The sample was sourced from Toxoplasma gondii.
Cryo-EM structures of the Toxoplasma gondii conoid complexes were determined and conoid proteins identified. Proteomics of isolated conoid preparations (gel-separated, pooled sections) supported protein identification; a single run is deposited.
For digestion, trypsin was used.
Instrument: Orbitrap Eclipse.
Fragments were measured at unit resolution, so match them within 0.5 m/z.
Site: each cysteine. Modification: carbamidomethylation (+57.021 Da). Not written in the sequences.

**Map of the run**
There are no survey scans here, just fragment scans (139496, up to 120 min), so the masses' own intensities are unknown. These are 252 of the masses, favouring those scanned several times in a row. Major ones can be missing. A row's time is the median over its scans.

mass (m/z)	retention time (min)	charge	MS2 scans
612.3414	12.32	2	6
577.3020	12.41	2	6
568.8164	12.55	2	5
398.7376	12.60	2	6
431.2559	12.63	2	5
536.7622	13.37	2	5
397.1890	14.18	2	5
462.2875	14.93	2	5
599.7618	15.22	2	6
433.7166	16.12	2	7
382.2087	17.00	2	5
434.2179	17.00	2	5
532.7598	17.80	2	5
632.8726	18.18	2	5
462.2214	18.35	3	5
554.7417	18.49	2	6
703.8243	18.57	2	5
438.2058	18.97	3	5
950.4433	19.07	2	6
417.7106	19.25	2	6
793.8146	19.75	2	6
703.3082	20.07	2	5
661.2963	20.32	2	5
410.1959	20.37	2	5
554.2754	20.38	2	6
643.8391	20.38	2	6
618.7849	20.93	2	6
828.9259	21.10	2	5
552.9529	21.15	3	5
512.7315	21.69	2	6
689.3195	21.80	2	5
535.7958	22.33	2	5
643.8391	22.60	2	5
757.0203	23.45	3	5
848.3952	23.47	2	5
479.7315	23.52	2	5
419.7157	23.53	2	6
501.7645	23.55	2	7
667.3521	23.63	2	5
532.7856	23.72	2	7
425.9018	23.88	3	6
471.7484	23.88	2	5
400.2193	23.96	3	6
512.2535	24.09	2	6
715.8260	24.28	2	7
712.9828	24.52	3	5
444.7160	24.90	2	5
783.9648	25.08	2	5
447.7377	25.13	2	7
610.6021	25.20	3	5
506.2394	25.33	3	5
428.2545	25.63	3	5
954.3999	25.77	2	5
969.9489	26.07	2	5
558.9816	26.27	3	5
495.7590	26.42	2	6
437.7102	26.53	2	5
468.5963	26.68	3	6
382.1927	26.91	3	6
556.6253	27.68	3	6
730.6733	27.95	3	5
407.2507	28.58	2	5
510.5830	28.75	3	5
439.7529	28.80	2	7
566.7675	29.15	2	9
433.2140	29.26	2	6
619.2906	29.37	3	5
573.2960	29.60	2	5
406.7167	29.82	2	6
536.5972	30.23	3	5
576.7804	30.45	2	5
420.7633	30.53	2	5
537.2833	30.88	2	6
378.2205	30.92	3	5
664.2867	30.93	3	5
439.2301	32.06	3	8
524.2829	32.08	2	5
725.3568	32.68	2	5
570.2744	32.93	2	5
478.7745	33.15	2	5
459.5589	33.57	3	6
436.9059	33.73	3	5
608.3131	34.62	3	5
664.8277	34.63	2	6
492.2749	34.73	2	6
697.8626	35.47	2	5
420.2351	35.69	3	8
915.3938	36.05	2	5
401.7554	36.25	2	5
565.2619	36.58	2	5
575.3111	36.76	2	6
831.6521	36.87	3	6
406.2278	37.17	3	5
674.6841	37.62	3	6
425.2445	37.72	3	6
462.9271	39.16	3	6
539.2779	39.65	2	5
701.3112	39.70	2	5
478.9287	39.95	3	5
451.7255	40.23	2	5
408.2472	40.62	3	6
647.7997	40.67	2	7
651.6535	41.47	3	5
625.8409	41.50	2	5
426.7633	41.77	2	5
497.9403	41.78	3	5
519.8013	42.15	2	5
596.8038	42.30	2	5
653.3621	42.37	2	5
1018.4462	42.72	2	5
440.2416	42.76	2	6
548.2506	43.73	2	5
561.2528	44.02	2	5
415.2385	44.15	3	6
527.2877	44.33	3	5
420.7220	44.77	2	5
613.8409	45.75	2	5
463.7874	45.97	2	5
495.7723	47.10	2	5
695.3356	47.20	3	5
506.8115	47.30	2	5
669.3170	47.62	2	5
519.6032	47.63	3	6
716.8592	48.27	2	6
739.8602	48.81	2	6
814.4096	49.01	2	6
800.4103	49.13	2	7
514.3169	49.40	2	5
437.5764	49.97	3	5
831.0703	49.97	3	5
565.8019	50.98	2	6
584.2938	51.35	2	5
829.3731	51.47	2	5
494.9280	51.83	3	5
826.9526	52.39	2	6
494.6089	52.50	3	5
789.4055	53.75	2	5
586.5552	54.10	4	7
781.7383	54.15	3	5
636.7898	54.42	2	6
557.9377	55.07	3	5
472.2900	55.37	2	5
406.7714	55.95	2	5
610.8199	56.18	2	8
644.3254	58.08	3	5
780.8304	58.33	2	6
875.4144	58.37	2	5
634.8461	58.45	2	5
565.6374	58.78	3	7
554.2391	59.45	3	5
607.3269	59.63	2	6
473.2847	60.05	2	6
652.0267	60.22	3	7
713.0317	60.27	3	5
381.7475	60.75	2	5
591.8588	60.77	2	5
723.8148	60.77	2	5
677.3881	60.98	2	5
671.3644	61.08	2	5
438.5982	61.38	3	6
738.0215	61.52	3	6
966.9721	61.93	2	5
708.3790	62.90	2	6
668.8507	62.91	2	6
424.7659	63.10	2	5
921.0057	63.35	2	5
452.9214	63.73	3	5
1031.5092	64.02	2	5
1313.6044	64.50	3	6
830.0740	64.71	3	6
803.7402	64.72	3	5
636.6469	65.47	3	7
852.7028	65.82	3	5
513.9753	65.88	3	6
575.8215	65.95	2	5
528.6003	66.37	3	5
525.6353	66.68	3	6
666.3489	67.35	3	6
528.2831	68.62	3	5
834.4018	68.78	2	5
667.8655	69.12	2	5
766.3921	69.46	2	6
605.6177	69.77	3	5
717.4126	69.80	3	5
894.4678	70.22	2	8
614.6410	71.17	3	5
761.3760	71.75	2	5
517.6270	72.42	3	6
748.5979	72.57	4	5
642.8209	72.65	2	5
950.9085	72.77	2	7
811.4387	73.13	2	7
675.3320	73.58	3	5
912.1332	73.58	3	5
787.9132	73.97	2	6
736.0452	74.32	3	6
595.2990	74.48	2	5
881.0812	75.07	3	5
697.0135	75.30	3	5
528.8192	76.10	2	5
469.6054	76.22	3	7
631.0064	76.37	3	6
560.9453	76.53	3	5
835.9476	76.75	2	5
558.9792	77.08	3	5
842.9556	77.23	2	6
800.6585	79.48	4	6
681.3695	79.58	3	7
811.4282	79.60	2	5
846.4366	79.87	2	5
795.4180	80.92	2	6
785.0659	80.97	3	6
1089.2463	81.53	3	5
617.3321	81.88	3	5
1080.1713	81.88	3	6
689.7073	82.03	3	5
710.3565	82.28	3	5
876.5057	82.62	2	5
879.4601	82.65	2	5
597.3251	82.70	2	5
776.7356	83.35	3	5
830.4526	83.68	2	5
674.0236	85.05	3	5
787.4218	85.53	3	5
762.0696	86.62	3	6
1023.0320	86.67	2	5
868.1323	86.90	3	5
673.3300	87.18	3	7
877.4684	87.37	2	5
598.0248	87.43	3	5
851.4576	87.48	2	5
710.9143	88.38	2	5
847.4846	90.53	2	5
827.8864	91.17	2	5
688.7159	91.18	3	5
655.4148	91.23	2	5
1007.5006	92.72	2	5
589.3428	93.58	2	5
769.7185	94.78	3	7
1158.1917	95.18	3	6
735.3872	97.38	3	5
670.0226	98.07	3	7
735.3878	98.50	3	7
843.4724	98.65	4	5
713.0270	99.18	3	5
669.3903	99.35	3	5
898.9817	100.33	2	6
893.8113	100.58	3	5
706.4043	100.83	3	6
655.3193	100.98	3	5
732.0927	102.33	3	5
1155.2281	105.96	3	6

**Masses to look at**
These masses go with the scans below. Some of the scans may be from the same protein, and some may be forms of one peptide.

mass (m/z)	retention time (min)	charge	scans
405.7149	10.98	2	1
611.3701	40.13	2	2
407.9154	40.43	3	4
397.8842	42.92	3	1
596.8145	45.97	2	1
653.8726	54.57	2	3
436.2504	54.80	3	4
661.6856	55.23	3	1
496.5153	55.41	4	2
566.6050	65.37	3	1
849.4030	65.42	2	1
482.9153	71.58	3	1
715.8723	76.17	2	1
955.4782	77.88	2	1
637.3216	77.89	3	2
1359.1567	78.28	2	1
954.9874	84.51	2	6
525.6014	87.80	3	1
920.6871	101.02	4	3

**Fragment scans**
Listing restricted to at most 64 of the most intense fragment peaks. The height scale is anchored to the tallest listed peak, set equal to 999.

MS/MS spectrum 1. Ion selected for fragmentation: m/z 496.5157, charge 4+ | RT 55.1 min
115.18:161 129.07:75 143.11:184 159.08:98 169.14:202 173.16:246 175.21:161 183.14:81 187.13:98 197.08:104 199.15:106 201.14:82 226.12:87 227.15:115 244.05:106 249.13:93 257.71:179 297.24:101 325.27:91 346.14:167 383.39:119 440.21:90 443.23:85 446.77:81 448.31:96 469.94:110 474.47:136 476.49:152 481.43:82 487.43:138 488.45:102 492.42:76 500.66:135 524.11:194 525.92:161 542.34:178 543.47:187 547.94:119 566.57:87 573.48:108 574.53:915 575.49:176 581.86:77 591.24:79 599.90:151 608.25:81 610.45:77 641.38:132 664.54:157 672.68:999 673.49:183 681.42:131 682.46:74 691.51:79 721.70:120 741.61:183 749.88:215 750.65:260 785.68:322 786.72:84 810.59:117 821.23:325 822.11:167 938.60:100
Sequence: AATVAAGNELFKEALGHQR
Certainty: very strong
Lower-ranked matches: n/a
Peak assignments: y1 = 175.21, y3 = 440.21, y5 = 610.45, y6 = 681.42, y7 = 810.59, y8 = 938.60, y8^2+ = 469.94, y9^2+ = 543.47, y10^2+ = 599.90, y11^2+ = 664.54, y12^2+ = 721.70, y13^2+ = 749.88, y14^2+ = 785.68, y15^2+ = 821.23, y15^3+ = 547.94, b2 = 143.11, b3 = 244.05, b7 = 542.34, b3-H2O = 226.12, b4-H2O = 325.27, a2 = 115.18, precursor-H2O^4+ = 492.42, y6 13C = 682.46

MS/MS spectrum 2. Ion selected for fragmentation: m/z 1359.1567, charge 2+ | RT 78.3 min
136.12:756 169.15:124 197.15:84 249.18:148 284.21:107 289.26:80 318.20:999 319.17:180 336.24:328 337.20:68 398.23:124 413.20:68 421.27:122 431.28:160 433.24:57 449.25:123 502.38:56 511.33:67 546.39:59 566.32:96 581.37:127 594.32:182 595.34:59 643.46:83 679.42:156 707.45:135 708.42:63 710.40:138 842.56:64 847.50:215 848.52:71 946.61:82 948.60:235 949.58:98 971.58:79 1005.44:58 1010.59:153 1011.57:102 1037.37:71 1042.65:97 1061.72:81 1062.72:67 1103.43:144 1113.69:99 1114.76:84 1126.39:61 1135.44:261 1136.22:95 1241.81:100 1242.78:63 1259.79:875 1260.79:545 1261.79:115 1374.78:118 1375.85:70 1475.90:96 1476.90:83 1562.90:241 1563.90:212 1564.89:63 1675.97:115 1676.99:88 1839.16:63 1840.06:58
Sequence: ATYIPVSM[+15.9949]YLSTDPTLTHEYEAAK
Certainty: very strong
Lower-ranked matches: n/a
Peak assignments: y3 = 289.26, y5 = 581.37, y6 = 710.40, y7 = 847.50, y8 = 948.60, y9 = 1061.72, y11 = 1259.79, y12 = 1374.78, y13 = 1475.90, y14 = 1562.90, y15 = 1675.97, y16 = 1839.16, y18^2+ = 1037.37, y20^2+ = 1135.44, b3 = 336.24, b4 = 449.25, b5 = 546.39, b9 = 1042.65, b3-H2O = 318.20, b4-H2O = 431.28, a4 = 421.27, b22-H2O^2+ or y11-H2O = 1241.81, immonium Y = 136.12, y7 13C = 848.52, y8 13C = 949.58, y9 13C = 1062.72, y11 13C = 1260.79, y12 13C = 1375.85, y13 13C = 1476.90, y14 13C = 1563.90, y15 13C = 1676.99, y16 13C = 1840.06

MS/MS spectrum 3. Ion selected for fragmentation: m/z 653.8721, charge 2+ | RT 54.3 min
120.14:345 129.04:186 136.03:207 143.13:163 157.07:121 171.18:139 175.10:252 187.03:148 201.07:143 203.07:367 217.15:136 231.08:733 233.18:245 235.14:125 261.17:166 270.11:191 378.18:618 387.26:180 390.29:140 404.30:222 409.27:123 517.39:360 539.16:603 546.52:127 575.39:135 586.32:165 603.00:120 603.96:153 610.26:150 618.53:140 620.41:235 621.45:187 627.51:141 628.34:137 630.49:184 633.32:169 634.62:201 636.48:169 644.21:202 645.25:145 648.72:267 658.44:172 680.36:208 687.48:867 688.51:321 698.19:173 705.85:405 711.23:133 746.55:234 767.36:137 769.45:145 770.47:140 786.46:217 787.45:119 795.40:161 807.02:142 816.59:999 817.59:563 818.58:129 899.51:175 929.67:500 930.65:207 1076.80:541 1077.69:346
Sequence: TEFIEGIITKR
Certainty: very strong
Lower-ranked matches: n/a
Peak assignments: y1 = 175.10, y3 = 404.30, y4 = 517.39, y5 = 630.49, y6 = 687.48, y7 = 816.59, y8 = 929.67, y9 = 1076.80, y9^2+ = 539.16, b2 = 231.08, b3 = 378.18, b5 = 620.41, y1-H2O = 157.07, y3-NH3 = 387.26, a2 = 203.07, immonium F = 120.14, y6 13C = 688.51, y7 13C = 817.59, y8 13C = 930.65, y9 13C = 1077.69

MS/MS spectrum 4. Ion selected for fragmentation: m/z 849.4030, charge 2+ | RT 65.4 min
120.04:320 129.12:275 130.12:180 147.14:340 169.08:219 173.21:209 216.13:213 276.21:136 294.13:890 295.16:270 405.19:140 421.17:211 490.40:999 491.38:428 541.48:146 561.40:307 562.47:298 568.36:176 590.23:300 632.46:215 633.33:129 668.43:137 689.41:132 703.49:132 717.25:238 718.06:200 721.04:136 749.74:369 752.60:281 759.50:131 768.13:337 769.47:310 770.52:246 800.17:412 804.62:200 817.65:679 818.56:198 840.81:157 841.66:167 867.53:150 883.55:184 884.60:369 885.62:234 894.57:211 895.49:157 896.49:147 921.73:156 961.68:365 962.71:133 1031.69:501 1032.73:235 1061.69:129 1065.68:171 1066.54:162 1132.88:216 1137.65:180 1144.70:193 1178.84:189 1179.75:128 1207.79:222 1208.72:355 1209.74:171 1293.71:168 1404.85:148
Sequence: VTGM[+15.9949]DFFN[+0.9840]HAAPVFK
Certainty: strong
Lower-ranked matches: n/a
Peak assignments: y1 = 147.14, y2 = 294.13, y4 = 490.40, y5 = 561.40, y6 = 632.46, y7 = 769.47, y8 = 884.60, y9 = 1031.69, y10 = 1178.84, y10^2+ = 590.23, y11 = 1293.71, y12^2+ = 721.04, y13^2+ = 749.74, y14^2+ = 800.17, b4 = 405.19, b10 = 1137.65, b11 = 1208.72, b13 = 1404.85, y1-H2O = 129.12, y2-H2O = 276.21, y8-NH3 = 867.53, a2 = 173.21, precursor-H2O^2+ = 840.81, immonium F = 120.04, y4 13C = 491.38, y8 13C = 885.62, y9 13C = 1032.73, y10 13C = 1179.75, b11 13C = 1209.74

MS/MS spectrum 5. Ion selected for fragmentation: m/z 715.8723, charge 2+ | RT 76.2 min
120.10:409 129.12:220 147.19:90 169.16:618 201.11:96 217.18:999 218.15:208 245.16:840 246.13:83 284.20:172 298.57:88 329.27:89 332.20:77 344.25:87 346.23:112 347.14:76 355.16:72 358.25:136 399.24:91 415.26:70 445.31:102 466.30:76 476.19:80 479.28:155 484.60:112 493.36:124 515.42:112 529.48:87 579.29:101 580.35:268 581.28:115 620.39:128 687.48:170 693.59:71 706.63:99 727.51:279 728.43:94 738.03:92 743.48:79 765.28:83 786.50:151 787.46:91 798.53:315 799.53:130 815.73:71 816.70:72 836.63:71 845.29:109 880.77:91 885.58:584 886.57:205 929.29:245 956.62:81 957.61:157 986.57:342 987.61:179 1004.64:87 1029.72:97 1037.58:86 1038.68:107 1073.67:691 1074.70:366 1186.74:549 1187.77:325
Sequence: LMLSTSAFSFQAK
Certainty: very strong
Lower-ranked matches: n/a
Peak assignments: y1 = 147.19, y3 = 346.23, y4 = 493.36, y5 = 580.35, y6 = 727.51, y7 = 798.53, y8 = 885.58, y9 = 986.57, y10 = 1073.67, y11 = 1186.74, b2 = 245.16, b3 = 358.25, b4 = 445.31, y1-H2O = 129.12, y2-NH3 = 201.11, y3-NH3 = 329.27, y4-NH3 = 476.19, a2 = 217.18, immonium F = 120.10, y5 13C = 581.28, y6 13C = 728.43, y7 13C = 799.53, y8 13C = 886.57, y9 13C = 987.61, y10 13C = 1074.70, y11 13C = 1187.77

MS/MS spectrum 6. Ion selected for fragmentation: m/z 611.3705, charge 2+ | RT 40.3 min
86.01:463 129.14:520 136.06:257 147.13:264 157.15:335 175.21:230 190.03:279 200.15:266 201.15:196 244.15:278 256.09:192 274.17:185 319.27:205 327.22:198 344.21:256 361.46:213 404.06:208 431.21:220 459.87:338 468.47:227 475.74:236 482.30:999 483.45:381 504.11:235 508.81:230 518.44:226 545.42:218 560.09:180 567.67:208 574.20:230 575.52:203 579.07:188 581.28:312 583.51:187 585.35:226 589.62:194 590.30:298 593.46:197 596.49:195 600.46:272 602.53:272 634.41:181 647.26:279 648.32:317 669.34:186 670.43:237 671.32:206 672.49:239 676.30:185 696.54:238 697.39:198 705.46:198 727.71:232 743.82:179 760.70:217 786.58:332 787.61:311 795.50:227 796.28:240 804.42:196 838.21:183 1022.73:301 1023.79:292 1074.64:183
Sequence: AKNLVVDPLPR
Certainty: strong
Lower-ranked matches: n/a
Peak assignments: y1 = 175.21, y4 = 482.30, y6 = 696.54, y7 = 795.50, y9 = 1022.73, b2 = 200.15, y1-H2O = 157.15, precursor-H2O^2+ = 602.53, immonium L/I = 86.01, y4 13C = 483.45

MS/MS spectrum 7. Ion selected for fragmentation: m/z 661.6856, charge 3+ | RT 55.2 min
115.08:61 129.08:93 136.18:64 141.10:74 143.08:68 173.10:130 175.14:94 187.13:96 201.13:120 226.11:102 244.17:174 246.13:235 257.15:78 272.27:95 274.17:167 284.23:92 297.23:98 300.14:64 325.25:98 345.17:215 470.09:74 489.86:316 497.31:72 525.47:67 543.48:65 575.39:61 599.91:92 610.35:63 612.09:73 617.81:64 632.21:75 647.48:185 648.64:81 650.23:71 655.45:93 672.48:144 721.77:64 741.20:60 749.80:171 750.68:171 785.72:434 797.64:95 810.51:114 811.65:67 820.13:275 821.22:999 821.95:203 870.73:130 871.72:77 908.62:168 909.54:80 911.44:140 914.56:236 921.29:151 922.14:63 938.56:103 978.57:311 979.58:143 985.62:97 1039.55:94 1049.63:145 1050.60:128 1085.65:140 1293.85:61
Same neutral mass as scan 1, in a different charge state and at about the same time. The peaks in common include that scan's y8, y8^2+, y9^2+, y10^2+, y12^2+, y13^2+, y14^2+ and y15^2+.
Sequence: AATVAAGNELFKEALGHQR
Certainty: very strong
Lower-ranked matches: n/a
Peak assignments: y1 = 175.14, y4 = 497.31, y5 = 610.35, y7 = 810.51, y8 = 938.56, y8^2+ = 470.09, y9 = 1085.65, y9^2+ = 543.48, y10^2+ = 599.91, y12^2+ = 721.77, y13^2+ = 749.80, y14^2+ = 785.72, y15^2+ = 821.22, y16^2+ = 870.73, y17^2+ = 921.29, b2 = 143.08, b3 = 244.17, b3-H2O = 226.11, b4-H2O = 325.25, a2 = 115.08, y7 13C = 811.65

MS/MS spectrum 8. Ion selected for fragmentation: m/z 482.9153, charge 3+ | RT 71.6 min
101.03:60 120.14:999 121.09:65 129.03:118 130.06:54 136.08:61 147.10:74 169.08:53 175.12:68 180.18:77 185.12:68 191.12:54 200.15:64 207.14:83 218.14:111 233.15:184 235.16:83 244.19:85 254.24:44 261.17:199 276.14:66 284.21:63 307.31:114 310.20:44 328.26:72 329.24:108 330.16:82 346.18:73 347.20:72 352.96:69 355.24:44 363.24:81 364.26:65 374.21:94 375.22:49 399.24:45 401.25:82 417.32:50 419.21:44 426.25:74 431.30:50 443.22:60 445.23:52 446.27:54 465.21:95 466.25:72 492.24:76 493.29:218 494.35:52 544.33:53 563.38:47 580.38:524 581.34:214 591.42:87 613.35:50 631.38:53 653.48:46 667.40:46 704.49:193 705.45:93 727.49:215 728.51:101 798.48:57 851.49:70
Against scan 5, the neutral mass is about 15.99 Da heavier. The peaks in common include scan 5's y1, y4, y5, y6 and y7. Moved by the same mass: that scan's b2 to 261.17, b3 to 374.21.
Sequence: LM[+15.9949]LSTSAFSFQAK
Certainty: very strong
Lower-ranked matches: n/a
Peak assignments: y1 = 147.10, y2 = 218.14, y4 = 493.29, y5 = 580.38, y6 = 727.49, y7 = 798.48, y12^2+ = 667.40, b2 = 261.17, b3 = 374.21, y1-H2O = 129.03, y2-H2O = 200.15, y3-H2O = 328.26, y3-NH3 = 329.24, b5-H2O = 544.33, a2 = 233.15, immonium F = 120.14, y4 13C = 494.35, y5 13C = 581.34, y6 13C = 728.51

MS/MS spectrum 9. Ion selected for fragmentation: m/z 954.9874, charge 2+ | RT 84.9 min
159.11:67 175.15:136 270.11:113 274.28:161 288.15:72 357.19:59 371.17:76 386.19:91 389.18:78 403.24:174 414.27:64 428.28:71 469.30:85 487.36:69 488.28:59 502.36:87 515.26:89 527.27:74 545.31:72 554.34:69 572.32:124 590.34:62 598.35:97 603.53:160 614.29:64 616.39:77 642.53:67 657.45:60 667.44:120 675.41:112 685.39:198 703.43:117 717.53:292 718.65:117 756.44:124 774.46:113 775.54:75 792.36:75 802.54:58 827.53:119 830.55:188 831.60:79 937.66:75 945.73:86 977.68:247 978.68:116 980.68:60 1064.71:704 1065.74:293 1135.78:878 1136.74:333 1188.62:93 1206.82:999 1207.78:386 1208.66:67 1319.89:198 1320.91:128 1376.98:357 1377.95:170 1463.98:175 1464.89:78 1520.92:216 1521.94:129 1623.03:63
Sequence: ASETGSGLAASFLNTVEVR
Certainty: very strong
Lower-ranked matches: n/a
Peak assignments: y1 = 175.15, y2 = 274.28, y3 = 403.24, y4 = 502.36, y5 = 603.53, y6 = 717.53, y7 = 830.55, y8 = 977.68, y9 = 1064.71, y10 = 1135.78, y11 = 1206.82, y12 = 1319.89, y13 = 1376.98, y14 = 1463.98, y15 = 1520.92, b2 = 159.11, b3 = 288.15, b4 = 389.18, b7 = 590.34, b8 = 703.43, b9 = 774.46, y16-H2O^2+ = 802.54, b3-H2O = 270.11, b4-H2O = 371.17, b5-H2O = 428.28, b6-H2O = 515.26, b7-H2O = 572.32, b8-H2O = 685.39, b9-H2O = 756.44, b10-H2O = 827.53, a8 = 675.41, y6 13C = 718.65, y7 13C = 831.60, y8 13C = 978.68, y9 13C = 1065.74, y10 13C = 1136.74, y11 13C = 1207.78, y12 13C = 1320.91, y13 13C = 1377.95, y14 13C = 1464.89, y15 13C = 1521.94

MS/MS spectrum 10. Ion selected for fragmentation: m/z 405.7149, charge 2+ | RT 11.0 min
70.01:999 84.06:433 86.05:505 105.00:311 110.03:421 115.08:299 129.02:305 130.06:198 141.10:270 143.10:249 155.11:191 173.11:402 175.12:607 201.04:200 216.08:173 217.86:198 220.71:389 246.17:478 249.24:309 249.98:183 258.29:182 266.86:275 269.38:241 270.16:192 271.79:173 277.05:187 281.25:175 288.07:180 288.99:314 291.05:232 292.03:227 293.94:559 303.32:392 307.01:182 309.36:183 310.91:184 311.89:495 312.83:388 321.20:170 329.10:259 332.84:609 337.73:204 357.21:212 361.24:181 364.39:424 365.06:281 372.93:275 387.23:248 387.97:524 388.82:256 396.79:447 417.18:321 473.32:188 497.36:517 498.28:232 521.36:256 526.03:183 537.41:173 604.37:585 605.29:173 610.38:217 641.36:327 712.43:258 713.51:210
Against scan 7, the neutral mass is about 1172.62 Da lighter. Recurring here: that scan's y1, y4 and y5.
Sequence: EALGHQR
Certainty: strong
Lower-ranked matches: n/a
Peak assignments: y1 = 175.12, y2 = 303.32, y4 = 497.36, y4^2+ = 249.24, y5 = 610.38, b2 = 201.04, a2 = 173.11, precursor-H2O^2+ = 396.79, immonium L/I = 86.05, immonium H = 110.03, y4 13C = 498.28

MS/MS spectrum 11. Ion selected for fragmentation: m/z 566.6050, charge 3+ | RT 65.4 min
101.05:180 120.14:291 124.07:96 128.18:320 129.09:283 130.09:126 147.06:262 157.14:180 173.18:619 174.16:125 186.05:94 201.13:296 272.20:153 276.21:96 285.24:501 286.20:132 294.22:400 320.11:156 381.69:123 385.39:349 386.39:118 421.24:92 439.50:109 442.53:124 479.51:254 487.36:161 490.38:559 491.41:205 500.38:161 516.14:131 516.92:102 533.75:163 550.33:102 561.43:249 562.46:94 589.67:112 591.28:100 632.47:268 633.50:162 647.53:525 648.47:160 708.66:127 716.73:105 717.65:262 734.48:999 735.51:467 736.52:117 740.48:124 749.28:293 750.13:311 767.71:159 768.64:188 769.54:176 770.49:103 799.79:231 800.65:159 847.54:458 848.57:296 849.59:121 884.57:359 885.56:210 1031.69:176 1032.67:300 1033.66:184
The same neutral mass as scan 4, at another charge and at about the same time. Recurring here: that scan's y1, y2, y4, y5, y6, y8 and y9.
Sequence: VTGM[+15.9949]DFFN[+0.9840]HAAPVFK
Certainty: very strong
Lower-ranked matches: n/a
Peak assignments: y1 = 147.06, y2 = 294.22, y4 = 490.38, y5 = 561.43, y6 = 632.47, y7^2+ = 385.39, y8 = 884.57, y9 = 1031.69, y11^2+ = 647.53, b2 = 201.13, y2-H2O = 276.21, a2 = 173.18, b9^2+ or y14^3+ = 533.75, immonium F = 120.14, y4 13C = 491.41, y5 13C = 562.46, y8 13C = 885.56

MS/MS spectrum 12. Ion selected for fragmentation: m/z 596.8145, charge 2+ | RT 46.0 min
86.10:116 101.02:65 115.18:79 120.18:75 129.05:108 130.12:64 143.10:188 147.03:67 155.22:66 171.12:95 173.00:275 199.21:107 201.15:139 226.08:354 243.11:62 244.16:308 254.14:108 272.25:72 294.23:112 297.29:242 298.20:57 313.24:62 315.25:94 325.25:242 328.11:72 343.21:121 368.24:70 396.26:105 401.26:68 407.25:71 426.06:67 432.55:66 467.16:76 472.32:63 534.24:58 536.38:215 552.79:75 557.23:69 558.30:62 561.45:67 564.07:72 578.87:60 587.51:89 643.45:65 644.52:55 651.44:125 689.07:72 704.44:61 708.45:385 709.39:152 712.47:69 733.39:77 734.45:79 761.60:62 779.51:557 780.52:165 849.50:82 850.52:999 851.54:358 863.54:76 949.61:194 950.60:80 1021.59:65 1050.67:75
Sequence: AATVAAGN[+0.9840]ELFK
Certainty: very strong
Lower-ranked matches: n/a
Peak assignments: y2 = 294.23, y3 = 407.25, y4 = 536.38, y5 = 651.44, y6 = 708.45, y7 = 779.51, y8 = 850.52, y9 = 949.61, y10 = 1050.67, y11^2+ = 561.45, b2 = 143.10, b3 = 244.16, b4 = 343.21, b3-H2O = 226.08, b4-H2O = 325.25, b5-H2O = 396.26, a2 = 115.18, a4 = 315.25, immonium L/I = 86.10, immonium F = 120.18, y6 13C = 709.39, y7 13C = 780.52, y8 13C = 851.54, y9 13C = 950.60

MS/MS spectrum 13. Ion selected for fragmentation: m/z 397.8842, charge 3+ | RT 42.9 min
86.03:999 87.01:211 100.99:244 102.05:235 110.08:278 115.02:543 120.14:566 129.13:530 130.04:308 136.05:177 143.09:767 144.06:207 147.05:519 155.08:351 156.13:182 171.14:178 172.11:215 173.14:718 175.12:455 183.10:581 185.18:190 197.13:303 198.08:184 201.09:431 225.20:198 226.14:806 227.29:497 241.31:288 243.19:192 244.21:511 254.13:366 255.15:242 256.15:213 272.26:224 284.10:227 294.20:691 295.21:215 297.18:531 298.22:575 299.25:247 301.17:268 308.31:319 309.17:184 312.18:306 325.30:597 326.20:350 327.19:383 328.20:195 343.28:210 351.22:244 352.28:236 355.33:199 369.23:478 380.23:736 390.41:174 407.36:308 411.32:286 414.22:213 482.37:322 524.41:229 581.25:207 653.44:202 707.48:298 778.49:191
Compared with scan 12, the neutral mass is about 0.98 Da lighter. Shared peaks include scan 12's b2, b3, b4, y2 and y3.
Sequence: AATVAAGNELFK
Certainty: very strong
Lower-ranked matches: n/a
Peak assignments: y1 = 147.05, y2 = 294.20, y3 = 407.36, y6 = 707.48, y7 = 778.49, b2 = 143.09, b3 = 244.21, b4 = 343.28, b5 = 414.22, b6^2+ = 243.19, y1-H2O = 129.13, a2 = 115.02, immonium L/I = 86.03, immonium F = 120.14

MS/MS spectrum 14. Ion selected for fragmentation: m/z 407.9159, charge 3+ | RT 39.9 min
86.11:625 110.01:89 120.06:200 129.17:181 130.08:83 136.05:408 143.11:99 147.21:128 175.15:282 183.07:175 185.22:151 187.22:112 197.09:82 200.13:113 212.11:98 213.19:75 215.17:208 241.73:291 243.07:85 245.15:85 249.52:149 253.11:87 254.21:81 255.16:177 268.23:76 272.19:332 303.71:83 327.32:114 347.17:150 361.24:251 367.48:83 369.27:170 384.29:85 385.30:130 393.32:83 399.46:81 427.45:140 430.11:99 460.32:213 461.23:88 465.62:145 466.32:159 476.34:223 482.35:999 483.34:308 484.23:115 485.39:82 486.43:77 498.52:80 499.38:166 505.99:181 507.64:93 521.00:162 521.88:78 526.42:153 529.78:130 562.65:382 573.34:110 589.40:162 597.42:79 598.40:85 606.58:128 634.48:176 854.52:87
Same neutral mass as scan 6, in a different charge state and at about the same time. Shared peaks include scan 6's b2, y1 and y4.
Sequence: AKNLVVDPLPR
Certainty: very strong
Lower-ranked matches: n/a
Peak assignments: y1 = 175.15, y2 = 272.19, y3 = 385.30, y4 = 482.35, y5 = 597.42, b2 = 200.13, b4 = 427.45, b5 = 526.42, immonium L/I = 86.11, y4 13C = 483.34

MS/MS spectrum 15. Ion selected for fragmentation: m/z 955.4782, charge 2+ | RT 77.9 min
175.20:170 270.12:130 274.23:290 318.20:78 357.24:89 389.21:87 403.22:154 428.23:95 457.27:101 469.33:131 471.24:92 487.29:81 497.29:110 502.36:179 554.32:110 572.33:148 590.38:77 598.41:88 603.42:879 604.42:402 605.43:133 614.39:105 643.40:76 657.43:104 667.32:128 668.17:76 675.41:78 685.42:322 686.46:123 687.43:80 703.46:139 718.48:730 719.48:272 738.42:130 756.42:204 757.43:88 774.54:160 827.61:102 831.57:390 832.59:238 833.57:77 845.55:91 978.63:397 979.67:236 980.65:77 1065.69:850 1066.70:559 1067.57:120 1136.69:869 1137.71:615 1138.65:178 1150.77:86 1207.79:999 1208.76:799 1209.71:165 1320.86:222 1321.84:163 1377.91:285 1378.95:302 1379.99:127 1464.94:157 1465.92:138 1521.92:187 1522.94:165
Against scan 9, the neutral mass is about 0.98 Da heavier. Shared peaks include that scan's b7, b8, b9, y1, y2, y3, y4 and y5.
Sequence: ASETGSGLAASFLN[+0.9840]TVEVR
Certainty: very strong
Lower-ranked matches: n/a
Peak assignments: y1 = 175.20, y2 = 274.23, y3 = 403.22, y4 = 502.36, y5 = 603.42, y6 = 718.48, y7 = 831.57, y8 = 978.63, y9 = 1065.69, y10 = 1136.69, y11 = 1207.79, y12 = 1320.86, y13 = 1377.91, y14 = 1464.94, y15 = 1521.92, b4 = 389.21, b7 = 590.38, b8 = 703.46, b9 = 774.54, b10 = 845.55, b3-H2O = 270.12, b5-H2O = 428.23, b7-H2O = 572.33, b8-H2O = 685.42, b9-H2O = 756.42, a8 = 675.41, y5 13C = 604.42, b8-H2O 13C = 686.46, y6 13C = 719.48, b9-H2O 13C = 757.43, y7 13C = 832.59, y8 13C = 979.67, y9 13C = 1066.70, y10 13C = 1137.71, y11 13C = 1208.76, y12 13C = 1321.84, y13 13C = 1378.95, y14 13C = 1465.92, y15 13C = 1522.94

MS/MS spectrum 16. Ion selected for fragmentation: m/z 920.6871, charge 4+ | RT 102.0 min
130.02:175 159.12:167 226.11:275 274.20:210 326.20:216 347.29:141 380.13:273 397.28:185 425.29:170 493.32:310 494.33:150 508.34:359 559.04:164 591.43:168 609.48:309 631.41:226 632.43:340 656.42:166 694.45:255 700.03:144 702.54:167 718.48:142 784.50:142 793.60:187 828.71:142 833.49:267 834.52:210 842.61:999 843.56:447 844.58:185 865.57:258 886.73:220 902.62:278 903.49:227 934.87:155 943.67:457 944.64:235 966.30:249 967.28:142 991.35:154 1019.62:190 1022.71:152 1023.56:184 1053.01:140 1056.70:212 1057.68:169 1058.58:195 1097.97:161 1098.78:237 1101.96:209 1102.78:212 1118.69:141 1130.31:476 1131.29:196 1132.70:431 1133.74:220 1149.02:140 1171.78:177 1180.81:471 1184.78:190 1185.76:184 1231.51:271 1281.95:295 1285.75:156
Sequence: VSPQGPQPLDVTTTGSALCWWLDSM[+15.9949]YAAHM[+15.9949]SLK
Certainty: very strong
Lower-ranked matches: n/a
Peak assignments: y3 = 347.29, y5 = 631.41, y6 = 702.54, y11 = 1285.75, y16^2+ = 1022.71, y18^2+ = 1101.96, y19^2+ = 1130.31, y20^2+ = 1180.81, y21^2+ = 1231.51, y22^2+ = 1281.95, b7 = 694.45, b10 = 1019.62, b11 = 1118.69, y1-NH3 = 130.02, b21-H2O^2+ = 1132.70, immonium W = 159.12

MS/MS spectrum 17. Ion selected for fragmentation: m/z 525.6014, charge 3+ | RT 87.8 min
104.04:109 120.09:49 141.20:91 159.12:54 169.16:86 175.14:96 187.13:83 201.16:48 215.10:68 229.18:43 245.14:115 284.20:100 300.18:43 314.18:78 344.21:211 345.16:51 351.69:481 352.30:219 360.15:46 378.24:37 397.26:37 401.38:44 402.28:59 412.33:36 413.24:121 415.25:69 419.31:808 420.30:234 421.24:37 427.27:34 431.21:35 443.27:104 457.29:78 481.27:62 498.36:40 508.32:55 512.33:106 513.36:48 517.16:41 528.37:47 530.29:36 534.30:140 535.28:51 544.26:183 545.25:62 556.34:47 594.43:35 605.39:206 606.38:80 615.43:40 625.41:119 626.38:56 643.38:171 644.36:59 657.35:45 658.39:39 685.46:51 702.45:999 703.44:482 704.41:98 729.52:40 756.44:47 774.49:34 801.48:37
Sequence: VDEVLSMVPADPFR
Certainty: very strong
Lower-ranked matches: n/a
Peak assignments: y1 = 175.14, y3 = 419.31, y4 = 534.30, y5 = 605.39, y6 = 702.45, y6^2+ = 351.69, y7 = 801.48, b2 = 215.10, b3 = 344.21, b4 = 443.27, b5 = 556.34, b6 = 643.38, b7 = 774.49, y3-NH3 = 402.28, b6-H2O = 625.41, b7-H2O = 756.44, b10-H2O^2+ = 512.33, a2 = 187.13, immonium M = 104.04, immonium F = 120.09, y3 13C = 420.30, y4 13C = 535.28, y5 13C = 606.38, b6-H2O 13C = 626.38, b6 13C = 644.36, y6 13C = 703.44

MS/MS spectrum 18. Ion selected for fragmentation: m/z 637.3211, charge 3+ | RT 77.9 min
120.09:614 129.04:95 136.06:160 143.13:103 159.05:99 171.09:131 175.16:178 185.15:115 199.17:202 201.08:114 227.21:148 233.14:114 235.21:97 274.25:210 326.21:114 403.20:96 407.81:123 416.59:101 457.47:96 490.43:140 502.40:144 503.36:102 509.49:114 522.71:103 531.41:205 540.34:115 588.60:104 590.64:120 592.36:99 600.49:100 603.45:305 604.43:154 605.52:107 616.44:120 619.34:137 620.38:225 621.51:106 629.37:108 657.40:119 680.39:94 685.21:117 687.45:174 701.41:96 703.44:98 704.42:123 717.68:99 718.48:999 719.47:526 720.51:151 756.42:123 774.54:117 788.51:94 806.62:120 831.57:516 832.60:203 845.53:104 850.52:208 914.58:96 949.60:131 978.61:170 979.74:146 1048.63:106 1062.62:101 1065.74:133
The same neutral mass as scan 15, at another charge and at about the same time. Recurring here: that scan's y2, y3, y4, y5, y6, y7, y8 and y9.
Sequence: ASETGSGLAASFLN[+0.9840]TVEVR
Certainty: strong
Lower-ranked matches: n/a
Peak assignments: y1 = 175.16, y2 = 274.25, y3 = 403.20, y4 = 502.40, y5 = 603.45, y6 = 718.48, y7 = 831.57, y8 = 978.61, y9 = 1065.74, b8 = 703.44, b9 = 774.54, b10 = 845.53, b12^2+ = 540.34, y6-NH3 = 701.41, y9-NH3 = 1048.63, b9-H2O = 756.42, immonium F = 120.09, y6 13C = 719.47, y7 13C = 832.60

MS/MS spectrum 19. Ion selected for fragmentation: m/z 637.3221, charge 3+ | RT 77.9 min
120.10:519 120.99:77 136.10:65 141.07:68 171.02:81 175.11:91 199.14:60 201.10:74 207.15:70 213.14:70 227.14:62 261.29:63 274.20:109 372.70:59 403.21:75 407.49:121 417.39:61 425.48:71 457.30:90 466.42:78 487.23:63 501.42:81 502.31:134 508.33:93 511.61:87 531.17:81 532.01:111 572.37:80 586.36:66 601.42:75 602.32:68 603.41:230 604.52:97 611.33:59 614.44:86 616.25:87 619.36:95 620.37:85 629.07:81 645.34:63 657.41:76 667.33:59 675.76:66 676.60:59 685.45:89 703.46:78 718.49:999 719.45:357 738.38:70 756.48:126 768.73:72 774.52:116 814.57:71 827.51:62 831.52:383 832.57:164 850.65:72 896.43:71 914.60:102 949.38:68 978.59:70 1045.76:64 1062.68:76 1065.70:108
Same neutral mass as scan 15, in a different charge state and at about the same time. Recurring here: scan 15's y2, y3, y4, y5, y6, y7, y8 and y9.
Sequence: ASETGSGLAASFLN[+0.9840]TVEVR
Certainty: very strong
Lower-ranked matches: n/a
Peak assignments: y1 = 175.11, y2 = 274.20, y3 = 403.21, y4 = 502.31, y5 = 603.41, y6 = 718.49, y7 = 831.52, y8 = 978.59, y9 = 1065.70, b8 = 703.46, b9 = 774.52, y5-NH3 = 586.36, y7-NH3 = 814.57, b2-H2O = 141.07, b7-H2O = 572.37, b8-H2O = 685.45, b9-H2O = 756.48, b10-H2O = 827.51, immonium F = 120.10, y6 13C = 719.45, y7 13C = 832.57

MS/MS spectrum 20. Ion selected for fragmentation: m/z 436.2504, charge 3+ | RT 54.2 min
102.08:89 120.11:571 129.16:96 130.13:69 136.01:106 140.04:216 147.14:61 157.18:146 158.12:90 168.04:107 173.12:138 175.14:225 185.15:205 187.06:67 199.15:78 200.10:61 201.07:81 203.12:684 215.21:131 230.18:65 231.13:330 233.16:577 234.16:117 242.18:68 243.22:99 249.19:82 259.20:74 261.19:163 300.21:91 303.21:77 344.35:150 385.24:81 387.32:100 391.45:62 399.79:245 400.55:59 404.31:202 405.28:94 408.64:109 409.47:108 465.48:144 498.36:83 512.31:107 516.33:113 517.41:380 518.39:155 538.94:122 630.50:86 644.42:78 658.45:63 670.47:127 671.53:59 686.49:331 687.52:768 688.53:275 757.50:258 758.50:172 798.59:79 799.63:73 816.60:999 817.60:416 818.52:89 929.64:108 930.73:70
The same neutral mass as scan 3, at another charge and at about the same time. Shared peaks include that scan's y1, y3, y4, y5, y6, y7, y8 and y9^2+.
Sequence: TEFIEGIITKR
Certainty: very strong
Lower-ranked matches: n/a
Peak assignments: y1 = 175.14, y2 = 303.21, y3 = 404.31, y4 = 517.41, y4^2+ = 259.20, y5 = 630.50, y6 = 687.52, y6^2+ = 344.35, y6^3+ = 230.18, y7 = 816.60, y8 = 929.64, y8^2+ = 465.48, y9^2+ = 538.94, b2 = 231.13, y1-H2O = 157.18, y6-NH3 = 670.47, y7-H2O = 798.59, a2 = 203.12, immonium F = 120.11, y4 13C = 518.39, y6-NH3 13C = 671.53, y6 13C = 688.53, y7 13C = 817.60, y8 13C = 930.73

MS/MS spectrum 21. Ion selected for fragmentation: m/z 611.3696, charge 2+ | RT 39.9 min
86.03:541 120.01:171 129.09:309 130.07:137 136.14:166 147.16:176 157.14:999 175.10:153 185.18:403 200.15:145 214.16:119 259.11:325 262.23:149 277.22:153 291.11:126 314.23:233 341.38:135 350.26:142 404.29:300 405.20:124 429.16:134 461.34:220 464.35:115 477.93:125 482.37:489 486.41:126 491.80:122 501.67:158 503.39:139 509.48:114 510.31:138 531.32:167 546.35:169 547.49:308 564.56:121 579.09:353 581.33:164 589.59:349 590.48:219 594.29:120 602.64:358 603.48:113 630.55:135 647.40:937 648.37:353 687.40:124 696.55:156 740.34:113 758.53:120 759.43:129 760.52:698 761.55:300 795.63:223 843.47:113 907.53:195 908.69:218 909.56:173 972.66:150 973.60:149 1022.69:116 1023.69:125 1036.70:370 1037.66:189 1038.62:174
The same neutral mass as scan 14, at another charge and at about the same time. The peaks in common include that scan's b2, y1 and y4.
Sequence: AKNLVVDPLPR
Certainty: very strong
Lower-ranked matches: n/a
Peak assignments: y1 = 175.10, y4 = 482.37, y6 = 696.55, y7 = 795.63, y8 = 908.69, y9 = 1022.69, b2 = 200.15, b3 = 314.23, b7 = 740.34, y1-H2O = 157.14, y4-H2O = 464.35, b5-NH3 = 509.48, precursor-H2O^2+ = 602.64, immonium L/I = 86.03

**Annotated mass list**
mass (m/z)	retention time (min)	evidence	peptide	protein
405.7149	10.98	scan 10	EALGHQR	GRA12
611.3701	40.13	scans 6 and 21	AKNLVVDPLPR	GRA12
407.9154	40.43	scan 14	AKNLVVDPLPR	GRA12
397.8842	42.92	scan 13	AATVAAGNELFK	GRA12
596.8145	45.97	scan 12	AATVAAGN[+0.9840]ELFK	GRA12
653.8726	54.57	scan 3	TEFIEGIITKR	GRA12
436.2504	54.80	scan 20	TEFIEGIITKR	GRA12
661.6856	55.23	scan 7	AATVAAGNELFKEALGHQR	GRA12
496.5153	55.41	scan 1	AATVAAGNELFKEALGHQR	GRA12
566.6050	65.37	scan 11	VTGM[+15.9949]DFFN[+0.9840]HAAPVFK	GRA12
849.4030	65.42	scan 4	VTGM[+15.9949]DFFN[+0.9840]HAAPVFK	GRA12
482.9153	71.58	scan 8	LM[+15.9949]LSTSAFSFQAK	GRA12
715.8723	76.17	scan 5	LMLSTSAFSFQAK	GRA12
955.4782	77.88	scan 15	ASETGSGLAASFLN[+0.9840]TVEVR	GRA12
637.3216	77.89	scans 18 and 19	ASETGSGLAASFLN[+0.9840]TVEVR	GRA12
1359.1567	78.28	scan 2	ATYIPVSM[+15.9949]YLSTDPTLTHEYEAAK	GRA12
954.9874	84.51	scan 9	ASETGSGLAASFLNTVEVR	GRA12
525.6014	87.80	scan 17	VDEVLSMVPADPFR	GRA12
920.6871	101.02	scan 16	VSPQGPQPLDVTTTGSALCWWLDSM[+15.9949]YAAHM[+15.9949]SLK	GRA12

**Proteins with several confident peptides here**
- Scans 1, 2, 3, 4, 5, 6, 7, 8, 9, 10, 11, 12, 13, 14, 15, 16, 17, 18, 19, 20 and 21: 11 peptides of Dense granule protein GRA12 (GRA12, S8GHD8). These scans cover residues 73-116, 233-278 and 314-382 of its 436 residues.